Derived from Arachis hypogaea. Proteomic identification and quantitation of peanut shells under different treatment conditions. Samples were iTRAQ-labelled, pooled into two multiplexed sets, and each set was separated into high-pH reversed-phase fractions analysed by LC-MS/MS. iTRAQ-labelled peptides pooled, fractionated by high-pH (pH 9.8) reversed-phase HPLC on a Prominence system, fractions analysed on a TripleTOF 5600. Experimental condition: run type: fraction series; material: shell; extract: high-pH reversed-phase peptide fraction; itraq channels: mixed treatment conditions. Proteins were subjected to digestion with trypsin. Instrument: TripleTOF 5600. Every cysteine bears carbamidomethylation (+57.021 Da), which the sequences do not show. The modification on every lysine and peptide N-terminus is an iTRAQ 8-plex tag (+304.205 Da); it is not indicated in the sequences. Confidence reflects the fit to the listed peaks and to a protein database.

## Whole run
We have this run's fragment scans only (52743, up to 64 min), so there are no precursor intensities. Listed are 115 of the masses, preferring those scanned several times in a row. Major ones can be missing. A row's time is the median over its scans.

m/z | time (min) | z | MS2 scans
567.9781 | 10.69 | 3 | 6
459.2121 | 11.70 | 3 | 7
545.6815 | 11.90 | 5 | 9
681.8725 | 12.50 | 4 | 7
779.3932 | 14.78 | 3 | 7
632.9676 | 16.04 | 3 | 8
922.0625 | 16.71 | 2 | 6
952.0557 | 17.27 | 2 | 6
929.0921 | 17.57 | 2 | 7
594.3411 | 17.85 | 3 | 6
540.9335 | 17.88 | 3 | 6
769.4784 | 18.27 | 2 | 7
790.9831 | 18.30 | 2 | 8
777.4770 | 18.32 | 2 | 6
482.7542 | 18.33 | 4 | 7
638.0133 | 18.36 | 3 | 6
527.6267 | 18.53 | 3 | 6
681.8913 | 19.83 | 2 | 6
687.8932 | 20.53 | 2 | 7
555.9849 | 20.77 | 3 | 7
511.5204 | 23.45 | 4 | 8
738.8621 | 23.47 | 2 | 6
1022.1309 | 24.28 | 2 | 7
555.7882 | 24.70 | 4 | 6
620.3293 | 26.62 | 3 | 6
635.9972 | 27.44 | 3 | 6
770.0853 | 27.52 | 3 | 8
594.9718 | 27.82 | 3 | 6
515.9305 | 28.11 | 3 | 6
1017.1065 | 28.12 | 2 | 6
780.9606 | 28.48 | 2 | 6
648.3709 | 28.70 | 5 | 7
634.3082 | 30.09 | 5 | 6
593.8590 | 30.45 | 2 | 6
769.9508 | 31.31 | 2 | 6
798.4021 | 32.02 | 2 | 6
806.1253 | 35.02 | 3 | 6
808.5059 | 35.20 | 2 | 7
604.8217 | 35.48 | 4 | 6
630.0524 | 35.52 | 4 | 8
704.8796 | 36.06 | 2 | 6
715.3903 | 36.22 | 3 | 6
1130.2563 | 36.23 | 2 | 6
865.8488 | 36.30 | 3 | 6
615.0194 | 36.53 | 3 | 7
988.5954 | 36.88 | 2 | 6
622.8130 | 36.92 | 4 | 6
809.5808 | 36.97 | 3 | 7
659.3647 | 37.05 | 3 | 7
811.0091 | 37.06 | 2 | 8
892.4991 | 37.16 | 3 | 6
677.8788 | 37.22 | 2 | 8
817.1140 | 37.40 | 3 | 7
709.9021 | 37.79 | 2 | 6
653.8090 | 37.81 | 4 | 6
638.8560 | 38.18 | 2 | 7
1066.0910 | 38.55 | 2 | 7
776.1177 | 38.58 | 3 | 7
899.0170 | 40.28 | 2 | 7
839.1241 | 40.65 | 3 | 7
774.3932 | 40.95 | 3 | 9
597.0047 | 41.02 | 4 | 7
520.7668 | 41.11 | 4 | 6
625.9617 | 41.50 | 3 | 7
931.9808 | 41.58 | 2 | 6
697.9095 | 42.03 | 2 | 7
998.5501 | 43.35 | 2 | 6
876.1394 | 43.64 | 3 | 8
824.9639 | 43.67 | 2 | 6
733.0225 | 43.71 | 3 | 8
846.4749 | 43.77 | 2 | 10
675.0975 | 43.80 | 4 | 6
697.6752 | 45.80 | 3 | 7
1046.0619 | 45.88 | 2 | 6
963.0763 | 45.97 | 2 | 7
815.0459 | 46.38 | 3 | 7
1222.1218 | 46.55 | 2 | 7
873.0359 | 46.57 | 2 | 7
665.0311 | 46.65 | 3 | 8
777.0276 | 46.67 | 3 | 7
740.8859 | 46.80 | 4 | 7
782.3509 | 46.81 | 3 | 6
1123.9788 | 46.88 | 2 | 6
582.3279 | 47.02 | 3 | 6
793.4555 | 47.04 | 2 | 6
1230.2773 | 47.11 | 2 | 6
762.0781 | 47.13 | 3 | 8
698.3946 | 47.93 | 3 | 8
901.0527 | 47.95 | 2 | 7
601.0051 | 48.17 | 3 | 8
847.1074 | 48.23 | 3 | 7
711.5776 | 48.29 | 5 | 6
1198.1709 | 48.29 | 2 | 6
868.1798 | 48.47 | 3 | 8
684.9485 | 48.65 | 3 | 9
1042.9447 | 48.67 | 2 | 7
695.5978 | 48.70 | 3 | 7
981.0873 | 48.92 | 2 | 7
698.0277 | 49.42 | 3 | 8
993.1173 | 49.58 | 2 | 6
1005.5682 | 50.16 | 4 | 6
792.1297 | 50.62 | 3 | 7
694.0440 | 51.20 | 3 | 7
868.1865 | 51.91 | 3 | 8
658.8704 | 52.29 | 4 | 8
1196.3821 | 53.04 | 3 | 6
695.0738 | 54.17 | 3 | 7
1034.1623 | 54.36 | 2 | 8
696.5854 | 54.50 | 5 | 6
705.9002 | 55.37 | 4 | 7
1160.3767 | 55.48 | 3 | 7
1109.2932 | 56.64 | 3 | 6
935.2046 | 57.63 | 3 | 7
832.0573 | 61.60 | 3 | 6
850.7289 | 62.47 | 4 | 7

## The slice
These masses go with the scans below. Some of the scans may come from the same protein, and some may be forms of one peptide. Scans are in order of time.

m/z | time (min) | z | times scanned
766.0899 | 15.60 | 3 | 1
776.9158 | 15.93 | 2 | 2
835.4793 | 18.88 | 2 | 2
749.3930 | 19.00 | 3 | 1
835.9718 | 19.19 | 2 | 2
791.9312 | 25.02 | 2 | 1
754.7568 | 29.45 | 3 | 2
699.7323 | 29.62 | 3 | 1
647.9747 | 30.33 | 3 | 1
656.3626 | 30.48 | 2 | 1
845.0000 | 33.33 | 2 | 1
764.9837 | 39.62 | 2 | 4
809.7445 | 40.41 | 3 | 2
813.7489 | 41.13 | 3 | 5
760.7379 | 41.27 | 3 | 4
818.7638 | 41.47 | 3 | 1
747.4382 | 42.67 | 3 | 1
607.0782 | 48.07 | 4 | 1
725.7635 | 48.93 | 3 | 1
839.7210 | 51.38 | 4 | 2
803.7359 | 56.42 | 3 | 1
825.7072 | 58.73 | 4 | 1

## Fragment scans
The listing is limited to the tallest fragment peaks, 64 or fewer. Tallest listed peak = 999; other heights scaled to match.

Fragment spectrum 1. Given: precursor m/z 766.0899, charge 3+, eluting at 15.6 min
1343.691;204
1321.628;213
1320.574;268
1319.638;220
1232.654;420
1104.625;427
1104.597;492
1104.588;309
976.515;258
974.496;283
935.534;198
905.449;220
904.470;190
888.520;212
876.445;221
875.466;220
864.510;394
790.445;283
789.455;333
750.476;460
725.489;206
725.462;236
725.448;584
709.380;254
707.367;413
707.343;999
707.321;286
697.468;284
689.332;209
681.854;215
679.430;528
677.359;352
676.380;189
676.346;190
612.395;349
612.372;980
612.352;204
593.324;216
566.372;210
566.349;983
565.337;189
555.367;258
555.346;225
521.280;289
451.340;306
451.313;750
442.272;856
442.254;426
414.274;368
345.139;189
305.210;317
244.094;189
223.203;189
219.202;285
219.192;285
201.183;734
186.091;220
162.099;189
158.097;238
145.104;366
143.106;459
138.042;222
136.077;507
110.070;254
What each peak is:
mz,ion
451.313,y1
566.349,y2
679.430,y3
750.476,y4
864.510,y5
935.534,y6
442.272,b1
555.346,b2
612.372,b3
725.462,b4
888.520,b5
1104.597,b7
1232.654,b8
1343.691,b9-H2O
414.274,a1
697.468,a4
345.139,internal TDQ
110.070,imm(H)
136.077,imm(Y)
305.210,intact tag
Peptide call: HLGIYTDQEANAIDK (prob. 0.99)
Source protein: Chalcone-flavonone isomerase family protein (Ahy_B09g099540, A0A444XU33)

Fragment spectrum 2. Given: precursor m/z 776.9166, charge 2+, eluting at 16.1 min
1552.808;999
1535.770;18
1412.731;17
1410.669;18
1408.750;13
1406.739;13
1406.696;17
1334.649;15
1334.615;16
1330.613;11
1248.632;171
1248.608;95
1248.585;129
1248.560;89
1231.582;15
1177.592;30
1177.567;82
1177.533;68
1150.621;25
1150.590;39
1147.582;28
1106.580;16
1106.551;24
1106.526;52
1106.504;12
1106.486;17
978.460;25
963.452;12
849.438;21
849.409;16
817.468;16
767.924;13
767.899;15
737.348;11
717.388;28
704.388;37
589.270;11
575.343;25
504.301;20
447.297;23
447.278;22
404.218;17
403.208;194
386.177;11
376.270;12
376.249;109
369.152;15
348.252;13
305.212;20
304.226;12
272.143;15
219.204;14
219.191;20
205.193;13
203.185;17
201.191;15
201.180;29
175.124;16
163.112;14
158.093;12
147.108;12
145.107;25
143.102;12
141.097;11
What each peak is:
mz,ion
403.208,y4
589.270,y6
849.409,y8
978.460,y9
1106.526,y11
1177.567,y12
376.249,b1
504.301,b3
575.343,b4
704.388,b5
817.468,b6
1150.590,b9
158.093,y1-NH3
386.177,y4-NH3
348.252,a1
767.899,precursor-H2O++
1552.808,precursor
305.212,intact tag
Peptide call: AAGAELFADGGNR (prob. 0.99)
Source protein: TIP41-like protein (Ahy_B09g099986, A0A444XWF1)

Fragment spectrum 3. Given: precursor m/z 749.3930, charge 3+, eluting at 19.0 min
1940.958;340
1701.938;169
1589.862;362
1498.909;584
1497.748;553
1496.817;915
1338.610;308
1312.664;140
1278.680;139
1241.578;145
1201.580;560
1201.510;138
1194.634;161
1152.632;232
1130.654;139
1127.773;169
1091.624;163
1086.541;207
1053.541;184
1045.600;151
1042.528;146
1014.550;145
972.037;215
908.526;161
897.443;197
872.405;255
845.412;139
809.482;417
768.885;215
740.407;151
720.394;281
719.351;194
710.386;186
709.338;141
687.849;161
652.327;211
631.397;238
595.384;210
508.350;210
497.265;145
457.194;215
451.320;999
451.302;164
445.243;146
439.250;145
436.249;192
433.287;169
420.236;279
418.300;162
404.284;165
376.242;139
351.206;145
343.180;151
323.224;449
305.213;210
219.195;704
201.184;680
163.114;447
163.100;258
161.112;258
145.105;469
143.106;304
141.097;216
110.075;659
What each peak is:
mz,ion
451.320,y1
710.386,y4
809.482,y5
908.526,y6
1045.600,y7
436.249,b1
652.327,b3
709.338,b4
872.405,b5
1086.541,b7
1201.580,b8
1338.610,b9
719.351,b10++
768.885,b11++
897.443,y14-NH3++
305.213,intact tag
Peptide call: MSEGYTIDHVVDSGK (prob. 0.99)
Source protein: Serine/threonine-protein phosphatase (Ahy_A01g003817, A0A445ETZ6)

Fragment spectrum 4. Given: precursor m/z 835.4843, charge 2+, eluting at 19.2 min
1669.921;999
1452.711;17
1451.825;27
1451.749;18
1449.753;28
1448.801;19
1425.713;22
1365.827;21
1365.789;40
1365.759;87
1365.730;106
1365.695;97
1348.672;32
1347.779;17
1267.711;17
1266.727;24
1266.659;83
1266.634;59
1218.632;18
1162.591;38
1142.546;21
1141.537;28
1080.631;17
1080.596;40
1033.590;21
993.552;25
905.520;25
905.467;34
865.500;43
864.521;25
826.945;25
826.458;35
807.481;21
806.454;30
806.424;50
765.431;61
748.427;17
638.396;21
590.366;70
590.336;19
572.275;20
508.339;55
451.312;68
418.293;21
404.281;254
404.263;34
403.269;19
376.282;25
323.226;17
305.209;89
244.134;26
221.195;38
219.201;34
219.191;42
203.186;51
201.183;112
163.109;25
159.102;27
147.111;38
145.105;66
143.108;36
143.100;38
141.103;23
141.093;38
What each peak is:
mz,ion
451.312,y1
508.339,y2
765.431,y4
864.521,y5
993.552,y6
1080.596,y7
1266.659,y8
404.281,b1
590.366,b2
806.424,b4
905.520,b5
1162.591,b7
748.427,y4-NH3
376.282,a1
826.458,precursor-H2O++
826.945,precursor-NH3++
Peptide call: VWSEVQEGK (prob. 0.99)
Source protein: Alpha-xylosidase (Ahy_A05g022241, A0A445D029)

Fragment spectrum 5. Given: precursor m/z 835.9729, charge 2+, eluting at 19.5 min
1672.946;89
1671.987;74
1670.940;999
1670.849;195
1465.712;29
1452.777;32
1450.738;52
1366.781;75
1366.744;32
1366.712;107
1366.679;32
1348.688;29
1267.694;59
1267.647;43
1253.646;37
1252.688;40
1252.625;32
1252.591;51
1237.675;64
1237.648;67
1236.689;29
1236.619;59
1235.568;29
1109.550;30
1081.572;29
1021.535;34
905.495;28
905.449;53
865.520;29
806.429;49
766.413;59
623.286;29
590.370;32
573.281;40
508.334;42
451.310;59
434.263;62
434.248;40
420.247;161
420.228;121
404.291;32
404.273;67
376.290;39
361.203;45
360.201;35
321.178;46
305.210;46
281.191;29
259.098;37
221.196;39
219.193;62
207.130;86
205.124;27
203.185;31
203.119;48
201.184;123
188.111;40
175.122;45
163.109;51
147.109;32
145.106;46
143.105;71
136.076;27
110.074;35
Relative to scan 4, this peptide measures about 0.98 Da heavier. The peaks in common include that scan's b1, b2, b4, y1 and y2. Moved by the same mass: scan 4's y4 to 766.413, y7 to 1081.572, y8 to 1267.647.
What each peak is:
mz,ion
451.310,y1
508.334,y2
766.413,y4
1081.572,y7
1267.647,y8
404.273,b1
590.370,b2
806.429,b4
905.495,b5
376.290,a1
305.210,intact tag
Peptide call: VWSEVQ[+0.9840]EGK (prob. 0.75)
Source protein: Alpha-xylosidase (Ahy_A05g022241, A0A445D029), if the peptide is right

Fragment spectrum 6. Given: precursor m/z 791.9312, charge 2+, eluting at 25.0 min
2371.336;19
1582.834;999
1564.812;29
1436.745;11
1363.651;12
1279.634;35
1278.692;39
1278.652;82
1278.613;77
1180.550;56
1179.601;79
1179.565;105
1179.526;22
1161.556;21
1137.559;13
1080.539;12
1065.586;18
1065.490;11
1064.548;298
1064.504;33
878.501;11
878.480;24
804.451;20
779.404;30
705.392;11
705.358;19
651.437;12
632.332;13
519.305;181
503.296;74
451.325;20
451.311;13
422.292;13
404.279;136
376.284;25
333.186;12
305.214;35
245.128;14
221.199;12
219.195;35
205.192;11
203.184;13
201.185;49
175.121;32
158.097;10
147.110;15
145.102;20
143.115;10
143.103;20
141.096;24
What each peak is:
mz,ion
175.121,y1
333.186,y3
503.296,y5
632.332,y6
779.404,y7
878.480,y8
1064.548,y10
1179.565,y11
404.279,b1
519.305,b2
804.451,b5
1080.539,b7
1137.559,b8
245.128,y2-NH3
1161.556,y11-H2O
376.284,a1
1582.834,precursor
305.214,intact tag
Peptide call: VN[+0.9840]GEVFEGIASR (prob. 0.90)
Source protein: Dolichyl-diphosphooligosaccharide--protein glycosyltransferase subunit 2 (Ahy_A02g009127, A0A445EFV7)

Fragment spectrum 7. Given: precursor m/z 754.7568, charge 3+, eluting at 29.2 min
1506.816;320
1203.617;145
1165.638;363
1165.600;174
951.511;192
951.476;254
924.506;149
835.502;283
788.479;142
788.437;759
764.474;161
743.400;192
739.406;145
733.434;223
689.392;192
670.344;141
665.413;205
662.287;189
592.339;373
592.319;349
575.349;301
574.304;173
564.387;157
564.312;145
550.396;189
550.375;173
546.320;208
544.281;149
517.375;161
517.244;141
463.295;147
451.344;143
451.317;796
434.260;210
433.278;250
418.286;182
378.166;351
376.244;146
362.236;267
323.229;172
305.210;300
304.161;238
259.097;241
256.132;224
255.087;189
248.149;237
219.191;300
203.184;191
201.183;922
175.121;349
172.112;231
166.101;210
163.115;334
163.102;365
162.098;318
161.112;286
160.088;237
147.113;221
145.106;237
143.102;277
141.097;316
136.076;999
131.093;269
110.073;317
What each peak is:
mz,ion
451.317,y1
550.396,y2
665.413,y3
764.474,y4
362.236,b1
592.319,b3
788.437,b5
951.511,b6
1165.600,b8
574.304,b3-H2O
378.166,internal YVD
136.076,imm(Y)
305.210,intact tag
Peptide call: GTEPVYVDYVAVDVK (prob. 0.99)
Source protein: DNA-directed RNA polymerase subunit beta (Ahy_B08g089970, A0A444XZA3)

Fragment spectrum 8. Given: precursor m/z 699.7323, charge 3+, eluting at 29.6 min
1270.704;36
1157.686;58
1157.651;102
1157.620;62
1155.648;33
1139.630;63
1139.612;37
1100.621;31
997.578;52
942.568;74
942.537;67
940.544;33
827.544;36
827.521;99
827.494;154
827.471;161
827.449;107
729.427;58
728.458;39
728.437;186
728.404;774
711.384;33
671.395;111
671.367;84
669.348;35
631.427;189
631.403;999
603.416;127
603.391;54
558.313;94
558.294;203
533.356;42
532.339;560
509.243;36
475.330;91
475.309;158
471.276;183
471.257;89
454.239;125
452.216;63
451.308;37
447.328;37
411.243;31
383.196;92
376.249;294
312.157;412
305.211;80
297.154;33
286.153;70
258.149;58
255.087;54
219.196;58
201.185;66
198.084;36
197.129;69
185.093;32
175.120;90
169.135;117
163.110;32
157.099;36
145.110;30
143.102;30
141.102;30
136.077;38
What each peak is:
mz,ion
175.120,y1
471.276,y4
558.294,y5
671.395,y6
728.404,y7
827.471,y8
940.544,y9
997.578,y10
1155.648,y12
376.249,b1
532.339,b3
631.403,b4
728.458,b5
827.521,b6
942.568,b7
1100.621,b9
1157.651,b10
286.153,y2-NH3
454.239,y4-NH3
711.384,y7-NH3
1139.630,b10-H2O
447.328,a2
603.416,a4
157.099,internal VG
169.135,internal VP-CO
185.093,internal SP
197.129,internal VP
297.154,internal PAQ
312.157,internal PVD
305.211,intact tag
Peptide call: AVGVPVDASGLVGISPAQR (prob. 0.99)
Source protein: Histone-lysine N-methyltransferase (Ahy_A10g047058, A0A445B1D4)

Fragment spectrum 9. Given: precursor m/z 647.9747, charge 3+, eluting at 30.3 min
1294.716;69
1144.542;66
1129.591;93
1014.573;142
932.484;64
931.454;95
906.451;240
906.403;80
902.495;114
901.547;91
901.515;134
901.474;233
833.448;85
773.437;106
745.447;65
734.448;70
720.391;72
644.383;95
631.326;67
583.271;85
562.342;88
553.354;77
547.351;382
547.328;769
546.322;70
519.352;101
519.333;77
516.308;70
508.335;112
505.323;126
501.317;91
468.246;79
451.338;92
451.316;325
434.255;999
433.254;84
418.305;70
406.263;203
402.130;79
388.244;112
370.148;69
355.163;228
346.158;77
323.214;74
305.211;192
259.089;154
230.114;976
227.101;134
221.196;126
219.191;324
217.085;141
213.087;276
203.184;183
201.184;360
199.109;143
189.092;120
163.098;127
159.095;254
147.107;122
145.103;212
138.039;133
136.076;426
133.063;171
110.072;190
What each peak is:
mz,ion
133.063,y1
230.114,y2
434.255,b1
644.383,b3
773.437,b4
1014.573,b6
1129.591,b7
213.087,y2-NH3
406.263,a1
519.352,a2
355.163,internal PEQ
468.246,internal LPEQ
583.271,internal PEQID
136.076,imm(Y)
305.211,intact tag
Peptide call: ELPEQIDTSTYMPN (prob. 0.99)
Source protein: RNA helicase (DS421_19g637290, A0A6B9V4W0)

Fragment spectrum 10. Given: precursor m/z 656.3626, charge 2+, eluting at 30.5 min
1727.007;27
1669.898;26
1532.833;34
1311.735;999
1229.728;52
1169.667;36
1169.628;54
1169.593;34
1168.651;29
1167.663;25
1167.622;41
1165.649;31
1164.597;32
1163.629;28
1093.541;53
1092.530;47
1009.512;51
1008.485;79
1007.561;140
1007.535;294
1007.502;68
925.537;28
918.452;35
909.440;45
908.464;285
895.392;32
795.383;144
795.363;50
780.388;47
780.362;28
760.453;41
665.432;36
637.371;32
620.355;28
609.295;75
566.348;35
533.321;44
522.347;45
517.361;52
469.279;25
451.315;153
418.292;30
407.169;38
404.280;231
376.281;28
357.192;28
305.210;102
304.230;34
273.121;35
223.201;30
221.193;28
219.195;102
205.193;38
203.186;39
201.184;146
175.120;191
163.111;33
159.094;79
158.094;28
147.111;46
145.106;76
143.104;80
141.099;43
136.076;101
What each peak is:
mz,ion
175.120,y1
609.295,y5
795.383,y6
908.464,y7
404.280,b1
517.361,b2
760.453,b4
158.094,y1-NH3
273.121,y2-NH3
376.281,a1
1311.735,precursor
357.192,internal IWG
407.169,internal WGY
136.076,imm(Y)
159.094,imm(W)
305.210,intact tag
Peptide call: VIWGYVDR (prob. 0.98)
Source protein: AAA+ ATPase domain-containing protein (Ahy_B03g067605, A0A445A7B0)

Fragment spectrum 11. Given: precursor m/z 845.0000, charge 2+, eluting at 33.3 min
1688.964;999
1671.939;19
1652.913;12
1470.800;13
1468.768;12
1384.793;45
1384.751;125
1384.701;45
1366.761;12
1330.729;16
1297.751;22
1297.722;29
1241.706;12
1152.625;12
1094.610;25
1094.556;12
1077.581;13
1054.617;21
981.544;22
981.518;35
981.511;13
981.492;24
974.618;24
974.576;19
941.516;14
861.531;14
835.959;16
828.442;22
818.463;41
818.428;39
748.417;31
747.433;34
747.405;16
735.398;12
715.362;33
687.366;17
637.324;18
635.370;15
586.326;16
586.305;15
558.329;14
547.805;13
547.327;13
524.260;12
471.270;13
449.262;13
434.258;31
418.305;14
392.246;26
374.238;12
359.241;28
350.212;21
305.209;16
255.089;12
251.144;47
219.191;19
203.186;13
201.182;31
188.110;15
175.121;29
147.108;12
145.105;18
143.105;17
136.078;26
What each peak is:
mz,ion
175.121,y1
359.241,y3
861.531,y7
974.618,y8
1297.722,y11
392.246,b1
449.262,b2
586.326,b3
715.362,b4
828.442,b5
471.270,b6++
1054.617,b7
1330.729,b9
558.329,a3
1688.964,precursor
Peptide call: SGHELLLFEALR (prob. 0.90)
Source protein: pyruvate dehydrogenase (acetyl-transferring) (Ahy_A03g010247, A0A445DLM2)

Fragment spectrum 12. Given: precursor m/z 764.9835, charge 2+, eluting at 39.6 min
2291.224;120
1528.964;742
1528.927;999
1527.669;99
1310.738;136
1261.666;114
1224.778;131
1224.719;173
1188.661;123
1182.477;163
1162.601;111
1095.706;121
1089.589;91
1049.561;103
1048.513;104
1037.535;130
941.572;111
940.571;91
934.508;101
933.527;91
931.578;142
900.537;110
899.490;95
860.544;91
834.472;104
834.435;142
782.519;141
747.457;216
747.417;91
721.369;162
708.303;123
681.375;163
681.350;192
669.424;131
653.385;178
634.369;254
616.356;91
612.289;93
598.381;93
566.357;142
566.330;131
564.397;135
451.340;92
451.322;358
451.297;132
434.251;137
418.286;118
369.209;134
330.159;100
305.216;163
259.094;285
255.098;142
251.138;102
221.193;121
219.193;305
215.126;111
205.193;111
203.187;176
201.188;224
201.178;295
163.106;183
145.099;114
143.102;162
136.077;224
What each peak is:
mz,ion
451.322,y1
598.381,y2
669.424,y3
782.519,y4
1095.706,y7
434.251,b1
634.369,b3
747.457,b4
860.544,b5
931.578,b6
616.356,b3-H2O
1528.964,precursor
Peptide call: ESLLLAFK (prob. 0.99)
Source protein: Plastid lipid-associated protein/fibrillin conserved domain-containing protein (Ahy_A09g045640, A0A445BMV2)

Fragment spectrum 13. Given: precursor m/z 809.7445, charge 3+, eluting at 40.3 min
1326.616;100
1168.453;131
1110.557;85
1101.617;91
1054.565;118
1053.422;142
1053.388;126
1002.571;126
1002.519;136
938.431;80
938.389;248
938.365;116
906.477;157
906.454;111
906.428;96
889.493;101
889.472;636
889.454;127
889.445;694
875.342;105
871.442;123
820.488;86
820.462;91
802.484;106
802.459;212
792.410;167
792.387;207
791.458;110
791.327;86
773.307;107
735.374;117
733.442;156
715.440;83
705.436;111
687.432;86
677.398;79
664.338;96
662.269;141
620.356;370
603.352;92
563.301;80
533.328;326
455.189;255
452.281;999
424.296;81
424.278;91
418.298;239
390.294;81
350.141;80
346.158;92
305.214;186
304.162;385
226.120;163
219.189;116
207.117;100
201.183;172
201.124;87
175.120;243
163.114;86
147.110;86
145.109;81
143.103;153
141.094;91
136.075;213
What each peak is:
mz,ion
175.120,y1
563.301,y5
664.338,y6
735.374,y7
792.410,y8
889.454,y9
1101.617,y11
452.281,b1
677.398,b4
906.454,b6
1110.557,b8
1326.616,b10
346.158,y3-NH3
871.442,y9-H2O
889.445,b6-NH3
424.278,a1
226.120,internal PGA
455.189,internal PGAND
305.214,intact tag
Peptide call: FPGANDFGSEVIPGATSIGMR (prob. 0.99)
Source protein: Glucose-1-phosphate adenylyltransferase (Ahy_B07g088868, A0A444YFQ5)

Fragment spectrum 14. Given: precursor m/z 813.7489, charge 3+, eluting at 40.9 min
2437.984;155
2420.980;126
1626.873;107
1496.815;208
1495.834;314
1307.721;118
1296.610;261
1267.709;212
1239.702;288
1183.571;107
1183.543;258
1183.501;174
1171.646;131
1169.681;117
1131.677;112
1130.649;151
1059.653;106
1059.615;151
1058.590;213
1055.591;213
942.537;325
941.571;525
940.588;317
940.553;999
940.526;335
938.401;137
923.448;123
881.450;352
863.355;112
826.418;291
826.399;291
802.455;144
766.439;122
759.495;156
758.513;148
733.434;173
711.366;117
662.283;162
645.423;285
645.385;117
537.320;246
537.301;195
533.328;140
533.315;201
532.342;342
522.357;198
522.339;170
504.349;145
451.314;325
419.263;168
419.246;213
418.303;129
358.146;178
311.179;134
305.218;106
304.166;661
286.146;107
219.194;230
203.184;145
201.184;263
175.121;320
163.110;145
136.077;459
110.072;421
What each peak is:
mz,ion
451.314,y1
522.357,y2
766.439,y4
881.450,y5
711.366,b3
826.399,b4
923.448,b5
1183.543,b7
1296.610,b8
136.077,imm(Y)
Peptide call: FMQDPMEIYVDDEAK (prob. 0.99)
Source protein: RNA helicase (DS421_19g637290, A0A6B9V4W0)

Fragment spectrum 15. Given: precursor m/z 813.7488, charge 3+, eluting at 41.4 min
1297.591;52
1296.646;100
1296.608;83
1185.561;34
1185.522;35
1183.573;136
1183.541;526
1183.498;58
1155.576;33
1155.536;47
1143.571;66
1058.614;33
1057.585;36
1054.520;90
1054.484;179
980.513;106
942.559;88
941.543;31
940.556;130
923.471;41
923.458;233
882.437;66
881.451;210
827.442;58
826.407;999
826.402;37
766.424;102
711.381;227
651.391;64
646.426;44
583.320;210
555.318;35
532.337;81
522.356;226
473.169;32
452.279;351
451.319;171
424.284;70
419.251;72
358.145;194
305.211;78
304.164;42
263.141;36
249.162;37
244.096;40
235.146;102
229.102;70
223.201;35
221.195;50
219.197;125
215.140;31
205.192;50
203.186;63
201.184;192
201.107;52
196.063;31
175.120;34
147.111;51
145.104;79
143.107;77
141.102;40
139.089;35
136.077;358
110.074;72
Same precursor as scan 14. The peaks in common include that scan's b3, b4, b5, b7, y1, y2, y4 and y5.
What each peak is:
mz,ion
451.319,y1
522.356,y2
651.391,y3
766.424,y4
881.451,y5
980.513,y6
1143.571,y7
452.279,b1
583.320,b2
711.381,b3
826.407,b4
923.458,b5
1054.484,b6
1183.541,b7
424.284,a1
555.318,a2
201.107,internal PM-CO
229.102,internal PM
235.146,internal YV-CO
263.141,internal YV
358.145,internal PME
473.169,internal DPME
136.077,imm(Y)
305.211,intact tag
Peptide call: FMQDPMEIYVDDEAK (prob. 0.99)
Source protein: RNA helicase (DS421_19g637290, A0A6B9V4W0)

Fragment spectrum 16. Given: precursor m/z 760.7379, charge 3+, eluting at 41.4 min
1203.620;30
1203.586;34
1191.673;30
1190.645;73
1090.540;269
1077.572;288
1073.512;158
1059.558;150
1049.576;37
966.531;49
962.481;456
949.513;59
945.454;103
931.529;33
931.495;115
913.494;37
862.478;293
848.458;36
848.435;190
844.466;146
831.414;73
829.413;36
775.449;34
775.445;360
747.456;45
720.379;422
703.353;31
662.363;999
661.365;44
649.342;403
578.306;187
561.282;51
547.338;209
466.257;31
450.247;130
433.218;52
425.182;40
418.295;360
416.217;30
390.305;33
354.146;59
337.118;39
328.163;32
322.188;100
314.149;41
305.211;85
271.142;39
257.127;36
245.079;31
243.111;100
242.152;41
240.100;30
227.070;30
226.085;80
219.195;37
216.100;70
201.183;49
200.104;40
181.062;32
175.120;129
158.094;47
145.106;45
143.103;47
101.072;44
What each peak is:
mz,ion
175.120,y1
322.188,y2
450.247,y3
578.306,y4
649.342,y5
720.379,y6
848.435,y7
962.481,y8
1090.540,y9
1203.620,y10
418.295,b1
547.338,b2
662.363,b3
775.449,b4
862.478,b5
949.513,b6
1077.572,b7
1190.645,b8
158.094,y1-NH3
433.218,y3-NH3
561.282,y4-NH3
703.353,y6-NH3
831.414,y7-NH3
945.454,y8-NH3
1073.512,y9-NH3
844.466,b5-H2O
931.495,b6-H2O
1059.558,b7-H2O
390.305,a1
747.456,a4
1049.576,a7
200.104,internal QA
242.152,internal QL
271.142,internal QAA
328.163,internal AQQ
101.072,imm(Q)
305.211,intact tag
Peptide call: IEDLSSQLQNQAAQQFR (prob. 0.99)
Source protein: NAC-A/B domain-containing protein (Ahy_B10g103956, A0A444X4F5)

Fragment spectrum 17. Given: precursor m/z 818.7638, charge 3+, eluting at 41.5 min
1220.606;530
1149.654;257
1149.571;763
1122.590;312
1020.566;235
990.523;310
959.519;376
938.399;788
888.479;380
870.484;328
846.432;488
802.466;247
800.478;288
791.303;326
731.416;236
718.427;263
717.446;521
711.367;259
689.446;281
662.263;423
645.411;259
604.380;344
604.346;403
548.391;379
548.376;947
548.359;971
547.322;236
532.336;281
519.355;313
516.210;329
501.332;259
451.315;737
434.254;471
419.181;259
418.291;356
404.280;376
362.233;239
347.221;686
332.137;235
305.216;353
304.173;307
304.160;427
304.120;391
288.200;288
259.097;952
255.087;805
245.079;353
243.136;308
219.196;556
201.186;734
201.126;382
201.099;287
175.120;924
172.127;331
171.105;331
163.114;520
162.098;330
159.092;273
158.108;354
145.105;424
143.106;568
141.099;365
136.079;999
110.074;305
What each peak is:
mz,ion
175.120,y1
304.160,y2
731.416,y6
846.432,y7
959.519,y8
418.291,b1
501.332,b2-H2O
1220.606,b9-NH3
Peptide call: LTVEGSQMSEEIDLSLNER (prob. 0.70)
Source protein: C2H2-type domain-containing protein (Ahy_B03g068745, A0A445AAQ1), if the peptide is right

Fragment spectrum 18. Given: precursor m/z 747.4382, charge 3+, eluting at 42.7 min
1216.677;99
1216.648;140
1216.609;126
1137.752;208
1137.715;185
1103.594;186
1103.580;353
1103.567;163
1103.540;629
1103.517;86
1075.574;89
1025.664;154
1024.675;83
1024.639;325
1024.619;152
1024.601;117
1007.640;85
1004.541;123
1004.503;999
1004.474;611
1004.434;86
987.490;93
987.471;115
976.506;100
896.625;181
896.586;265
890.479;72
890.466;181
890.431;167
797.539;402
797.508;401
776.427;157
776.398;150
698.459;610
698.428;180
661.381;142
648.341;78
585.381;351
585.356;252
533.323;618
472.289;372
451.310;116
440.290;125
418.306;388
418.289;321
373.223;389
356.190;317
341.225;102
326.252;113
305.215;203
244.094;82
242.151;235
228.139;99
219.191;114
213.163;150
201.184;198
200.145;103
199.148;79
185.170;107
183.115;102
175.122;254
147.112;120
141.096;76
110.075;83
What each peak is:
mz,ion
175.122,y1
373.223,y3
472.289,y4
585.381,y5
698.459,y6
797.539,y7
896.586,y8
1024.639,y9
1137.752,y10
418.289,b1
533.323,b2
661.381,b3
776.398,b4
890.466,b5
1004.503,b6
1103.567,b7
1216.648,b8
356.190,y3-NH3
228.139,y4-NH3++
341.225,y6-NH3++
440.290,y8-NH3++
1007.640,y9-NH3
987.471,b6-NH3
976.506,a6
1075.574,a7
242.151,internal IQ
244.094,internal DQ
305.215,intact tag
Peptide call: IDQDNNVIQVVILVPTR (prob. 0.99)
Source protein: RNA helicase (Ahy_B02g057246, A0A445ABD6)

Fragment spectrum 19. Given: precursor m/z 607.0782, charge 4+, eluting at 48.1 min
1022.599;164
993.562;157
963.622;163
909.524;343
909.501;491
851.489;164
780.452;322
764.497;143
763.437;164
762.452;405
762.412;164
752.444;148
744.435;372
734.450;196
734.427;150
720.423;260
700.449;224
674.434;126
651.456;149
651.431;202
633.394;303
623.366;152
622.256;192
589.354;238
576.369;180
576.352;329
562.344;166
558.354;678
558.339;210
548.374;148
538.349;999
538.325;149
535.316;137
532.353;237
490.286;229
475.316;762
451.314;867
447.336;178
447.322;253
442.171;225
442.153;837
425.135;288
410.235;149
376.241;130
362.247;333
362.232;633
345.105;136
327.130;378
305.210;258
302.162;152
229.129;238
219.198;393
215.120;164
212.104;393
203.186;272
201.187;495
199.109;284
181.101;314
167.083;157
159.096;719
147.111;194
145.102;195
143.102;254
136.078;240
What each peak is:
mz,ion
451.314,y1
623.366,y3
720.423,y4
362.232,b1
562.344,b3
633.394,b4
780.452,b5
851.489,b6
993.562,b8
762.452,b5-H2O
305.210,intact tag
Peptide call: GVTAFAAAVSGEINLPGDK (prob. 0.99)
Source protein: Dolichyl-diphosphooligosaccharide--protein glycosyltransferase subunit 2 (Ahy_A02g009127, A0A445EFV7)

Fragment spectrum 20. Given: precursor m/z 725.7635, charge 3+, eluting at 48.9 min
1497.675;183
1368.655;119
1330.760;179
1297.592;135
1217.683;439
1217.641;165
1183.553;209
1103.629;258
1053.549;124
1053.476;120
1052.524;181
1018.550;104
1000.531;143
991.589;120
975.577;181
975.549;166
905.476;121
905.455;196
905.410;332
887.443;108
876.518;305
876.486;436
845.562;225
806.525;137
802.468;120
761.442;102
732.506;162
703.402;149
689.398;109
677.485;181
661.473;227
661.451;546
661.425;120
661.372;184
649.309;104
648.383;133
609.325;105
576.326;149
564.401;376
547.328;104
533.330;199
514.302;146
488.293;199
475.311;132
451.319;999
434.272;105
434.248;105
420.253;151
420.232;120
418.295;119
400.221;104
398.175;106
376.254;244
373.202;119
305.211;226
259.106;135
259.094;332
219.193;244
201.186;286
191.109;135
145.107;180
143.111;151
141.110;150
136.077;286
What each peak is:
mz,ion
451.319,y1
564.401,y2
661.451,y3
732.506,y4
845.562,y5
434.248,b1
648.383,b3
876.486,b5
975.577,b6
1103.629,b7
1217.683,b8
1330.760,b9
305.211,intact tag
Peptide call: ELTLDVQNIIAPLK (prob. 0.99)
Source protein: Uncharacterized protein (Ahy_B07g088960, A0A444YG39)
Probable second peptide in the scan: DLQEDFMGGAEIIK, charge 3, m/z 725.40; its peaks: y3 677.485, y4 806.525, b5 905.455, b6 1052.524, b7 1183.553, b11 1497.675

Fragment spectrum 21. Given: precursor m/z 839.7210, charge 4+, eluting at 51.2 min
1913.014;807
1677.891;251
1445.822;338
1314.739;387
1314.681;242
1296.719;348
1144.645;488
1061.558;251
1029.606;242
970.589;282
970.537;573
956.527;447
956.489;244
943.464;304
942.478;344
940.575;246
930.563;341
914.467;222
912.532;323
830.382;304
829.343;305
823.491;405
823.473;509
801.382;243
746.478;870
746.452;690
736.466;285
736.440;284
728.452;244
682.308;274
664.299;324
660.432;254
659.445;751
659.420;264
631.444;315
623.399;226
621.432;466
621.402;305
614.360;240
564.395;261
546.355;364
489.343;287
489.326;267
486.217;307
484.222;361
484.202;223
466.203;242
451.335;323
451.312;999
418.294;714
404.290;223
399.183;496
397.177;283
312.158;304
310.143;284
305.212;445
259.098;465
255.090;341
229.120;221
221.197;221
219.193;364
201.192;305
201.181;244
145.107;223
What each peak is:
mz,ion
451.312,y1
564.395,y2
621.432,y3
418.294,b1
489.326,b2
546.355,b3
659.445,b4
746.478,b5
930.563,b7
1029.606,b8
1144.645,b9
1445.822,b12
728.452,b5-H2O
912.532,b7-H2O
1314.739,b11-H2O
631.444,a4
399.183,internal PSVD
484.202,internal PPDSS
305.212,intact tag
Peptide call: LAGISPSVDTSLPPDSSPTFLFSNGLK (prob. 0.90)
Source protein: glutamate--tRNA ligase (DS421_19g650110, A0A6B9V668)

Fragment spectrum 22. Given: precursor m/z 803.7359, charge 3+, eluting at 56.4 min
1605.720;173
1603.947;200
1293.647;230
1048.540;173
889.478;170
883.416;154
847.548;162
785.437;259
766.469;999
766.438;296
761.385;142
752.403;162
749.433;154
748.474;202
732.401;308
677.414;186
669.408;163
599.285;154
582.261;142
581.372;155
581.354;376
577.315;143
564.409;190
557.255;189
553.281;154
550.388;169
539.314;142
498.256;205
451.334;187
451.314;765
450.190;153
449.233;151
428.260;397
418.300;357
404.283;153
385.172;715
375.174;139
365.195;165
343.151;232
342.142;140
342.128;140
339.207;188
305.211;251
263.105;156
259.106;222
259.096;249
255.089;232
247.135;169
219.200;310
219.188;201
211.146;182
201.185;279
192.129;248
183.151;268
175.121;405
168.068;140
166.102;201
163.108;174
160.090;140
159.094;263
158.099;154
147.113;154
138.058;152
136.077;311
What each peak is: no ion series assigned
Peptide call: not identified

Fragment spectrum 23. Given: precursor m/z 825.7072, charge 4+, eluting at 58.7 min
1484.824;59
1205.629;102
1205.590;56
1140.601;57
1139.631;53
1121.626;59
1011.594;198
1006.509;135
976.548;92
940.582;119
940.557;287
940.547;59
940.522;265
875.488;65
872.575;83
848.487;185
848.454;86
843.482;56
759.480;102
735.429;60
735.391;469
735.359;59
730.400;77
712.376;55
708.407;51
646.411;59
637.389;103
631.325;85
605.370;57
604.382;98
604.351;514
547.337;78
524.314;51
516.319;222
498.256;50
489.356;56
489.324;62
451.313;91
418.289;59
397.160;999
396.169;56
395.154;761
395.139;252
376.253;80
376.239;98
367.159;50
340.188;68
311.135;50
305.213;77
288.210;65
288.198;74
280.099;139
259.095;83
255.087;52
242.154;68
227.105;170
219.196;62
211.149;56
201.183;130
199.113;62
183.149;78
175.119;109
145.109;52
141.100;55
What each peak is:
mz,ion
175.119,y1
288.198,y2
516.319,y4
730.400,y6
843.482,y7
940.547,y8
1011.594,y9
1139.631,y10
1484.824,y13
376.253,b1
489.324,b2
604.351,b3
735.391,b4
848.487,b5
976.548,b6
1205.629,b8
1121.626,y10-H2O
340.188,internal PEL
498.256,internal PELAS
305.213,intact tag
Peptide call: ALDMIQNDPELASLTMIQAPLVDVEIR (prob. 0.99)
Source protein: ArsA/GET3 Anion-transporting ATPase-like domain-containing protein (Ahy_B09g098931, A0A444XSM9)

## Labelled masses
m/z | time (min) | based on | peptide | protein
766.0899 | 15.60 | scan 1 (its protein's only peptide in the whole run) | HLGIYTDQEANAIDK | Chalcone-flavonone isomerase family protein (A0A444XU33) (rests on one peptide)
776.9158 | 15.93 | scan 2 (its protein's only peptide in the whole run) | AAGAELFADGGNR | TIP41-like protein (A0A444XWF1) (rests on one peptide)
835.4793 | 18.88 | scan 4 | VWSEVQEGK | Alpha-xylosidase (A0A445D029)
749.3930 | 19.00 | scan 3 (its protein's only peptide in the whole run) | MSEGYTIDHVVDSGK | Serine/threonine-protein phosphatase (A0A445ETZ6) (rests on one peptide)
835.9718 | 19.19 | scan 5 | VWSEVQ[+0.9840]EGK (uncertain) | Alpha-xylosidase (A0A445D029), if the peptide is right
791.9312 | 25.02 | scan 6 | VN[+0.9840]GEVFEGIASR | Dolichyl-diphosphooligosaccharide--protein glycosyltransferase subunit 2 (A0A445EFV7)
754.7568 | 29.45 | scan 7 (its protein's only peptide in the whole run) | GTEPVYVDYVAVDVK | DNA-directed RNA polymerase subunit beta (A0A444XZA3) (rests on one peptide)
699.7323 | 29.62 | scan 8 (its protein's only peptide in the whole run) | AVGVPVDASGLVGISPAQR | Histone-lysine N-methyltransferase (A0A445B1D4) (rests on one peptide)
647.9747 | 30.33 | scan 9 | ELPEQIDTSTYMPN | RNA helicase (A0A6B9V4W0)
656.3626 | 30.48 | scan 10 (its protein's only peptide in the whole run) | VIWGYVDR | AAA+ ATPase domain-containing protein (A0A445A7B0) (rests on one peptide)
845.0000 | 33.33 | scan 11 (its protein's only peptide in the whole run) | SGHELLLFEALR | pyruvate dehydrogenase (acetyl-transferring) (A0A445DLM2) (rests on one peptide)
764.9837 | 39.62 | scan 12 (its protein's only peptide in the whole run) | ESLLLAFK | Plastid lipid-associated protein/fibrillin conserved domain-containing protein (A0A445BMV2) (rests on one peptide)
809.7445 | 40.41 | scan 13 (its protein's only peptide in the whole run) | FPGANDFGSEVIPGATSIGMR | Glucose-1-phosphate adenylyltransferase (A0A444YFQ5) (rests on one peptide)
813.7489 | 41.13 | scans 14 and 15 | FMQDPMEIYVDDEAK | RNA helicase (A0A6B9V4W0)
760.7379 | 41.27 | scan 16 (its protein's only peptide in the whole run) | IEDLSSQLQNQAAQQFR | NAC-A/B domain-containing protein (A0A444X4F5) (rests on one peptide)
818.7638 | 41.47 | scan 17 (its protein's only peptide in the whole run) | LTVEGSQMSEEIDLSLNER (uncertain) | C2H2-type domain-containing protein (A0A445AAQ1), if the peptide is right (rests on one peptide)
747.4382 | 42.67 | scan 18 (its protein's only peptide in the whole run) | IDQDNNVIQVVILVPTR | RNA helicase (A0A445ABD6) (rests on one peptide)
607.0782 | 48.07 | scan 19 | GVTAFAAAVSGEINLPGDK | Dolichyl-diphosphooligosaccharide--protein glycosyltransferase subunit 2 (A0A445EFV7)
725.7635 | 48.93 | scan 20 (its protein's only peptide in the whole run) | ELTLDVQNIIAPLK | Uncharacterized protein (A0A444YG39) (rests on one peptide)
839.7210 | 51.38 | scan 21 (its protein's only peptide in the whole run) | LAGISPSVDTSLPPDSSPTFLFSNGLK | glutamate--tRNA ligase (A0A6B9V668) (rests on one peptide)
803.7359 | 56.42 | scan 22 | unknown | -
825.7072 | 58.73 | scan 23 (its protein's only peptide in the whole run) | ALDMIQNDPELASLTMIQAPLVDVEIR | ArsA/GET3 Anion-transporting ATPase-like domain-containing protein (A0A444XSM9) (rests on one peptide)

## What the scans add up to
- Scans 6 and 19: 2 peptides of Dolichyl-diphosphooligosaccharide--protein glycosyltransferase subunit 2 (Ahy_A02g009127, A0A445EFV7). These scans cover residues 113-124 and 263-281 of its 736 residues.
- Scans 9, 14 and 15: 2 peptides of RNA helicase (DS421_19g637290, A0A6B9V4W0). These scans cover residues 311-325 and 482-495 of its 495 residues.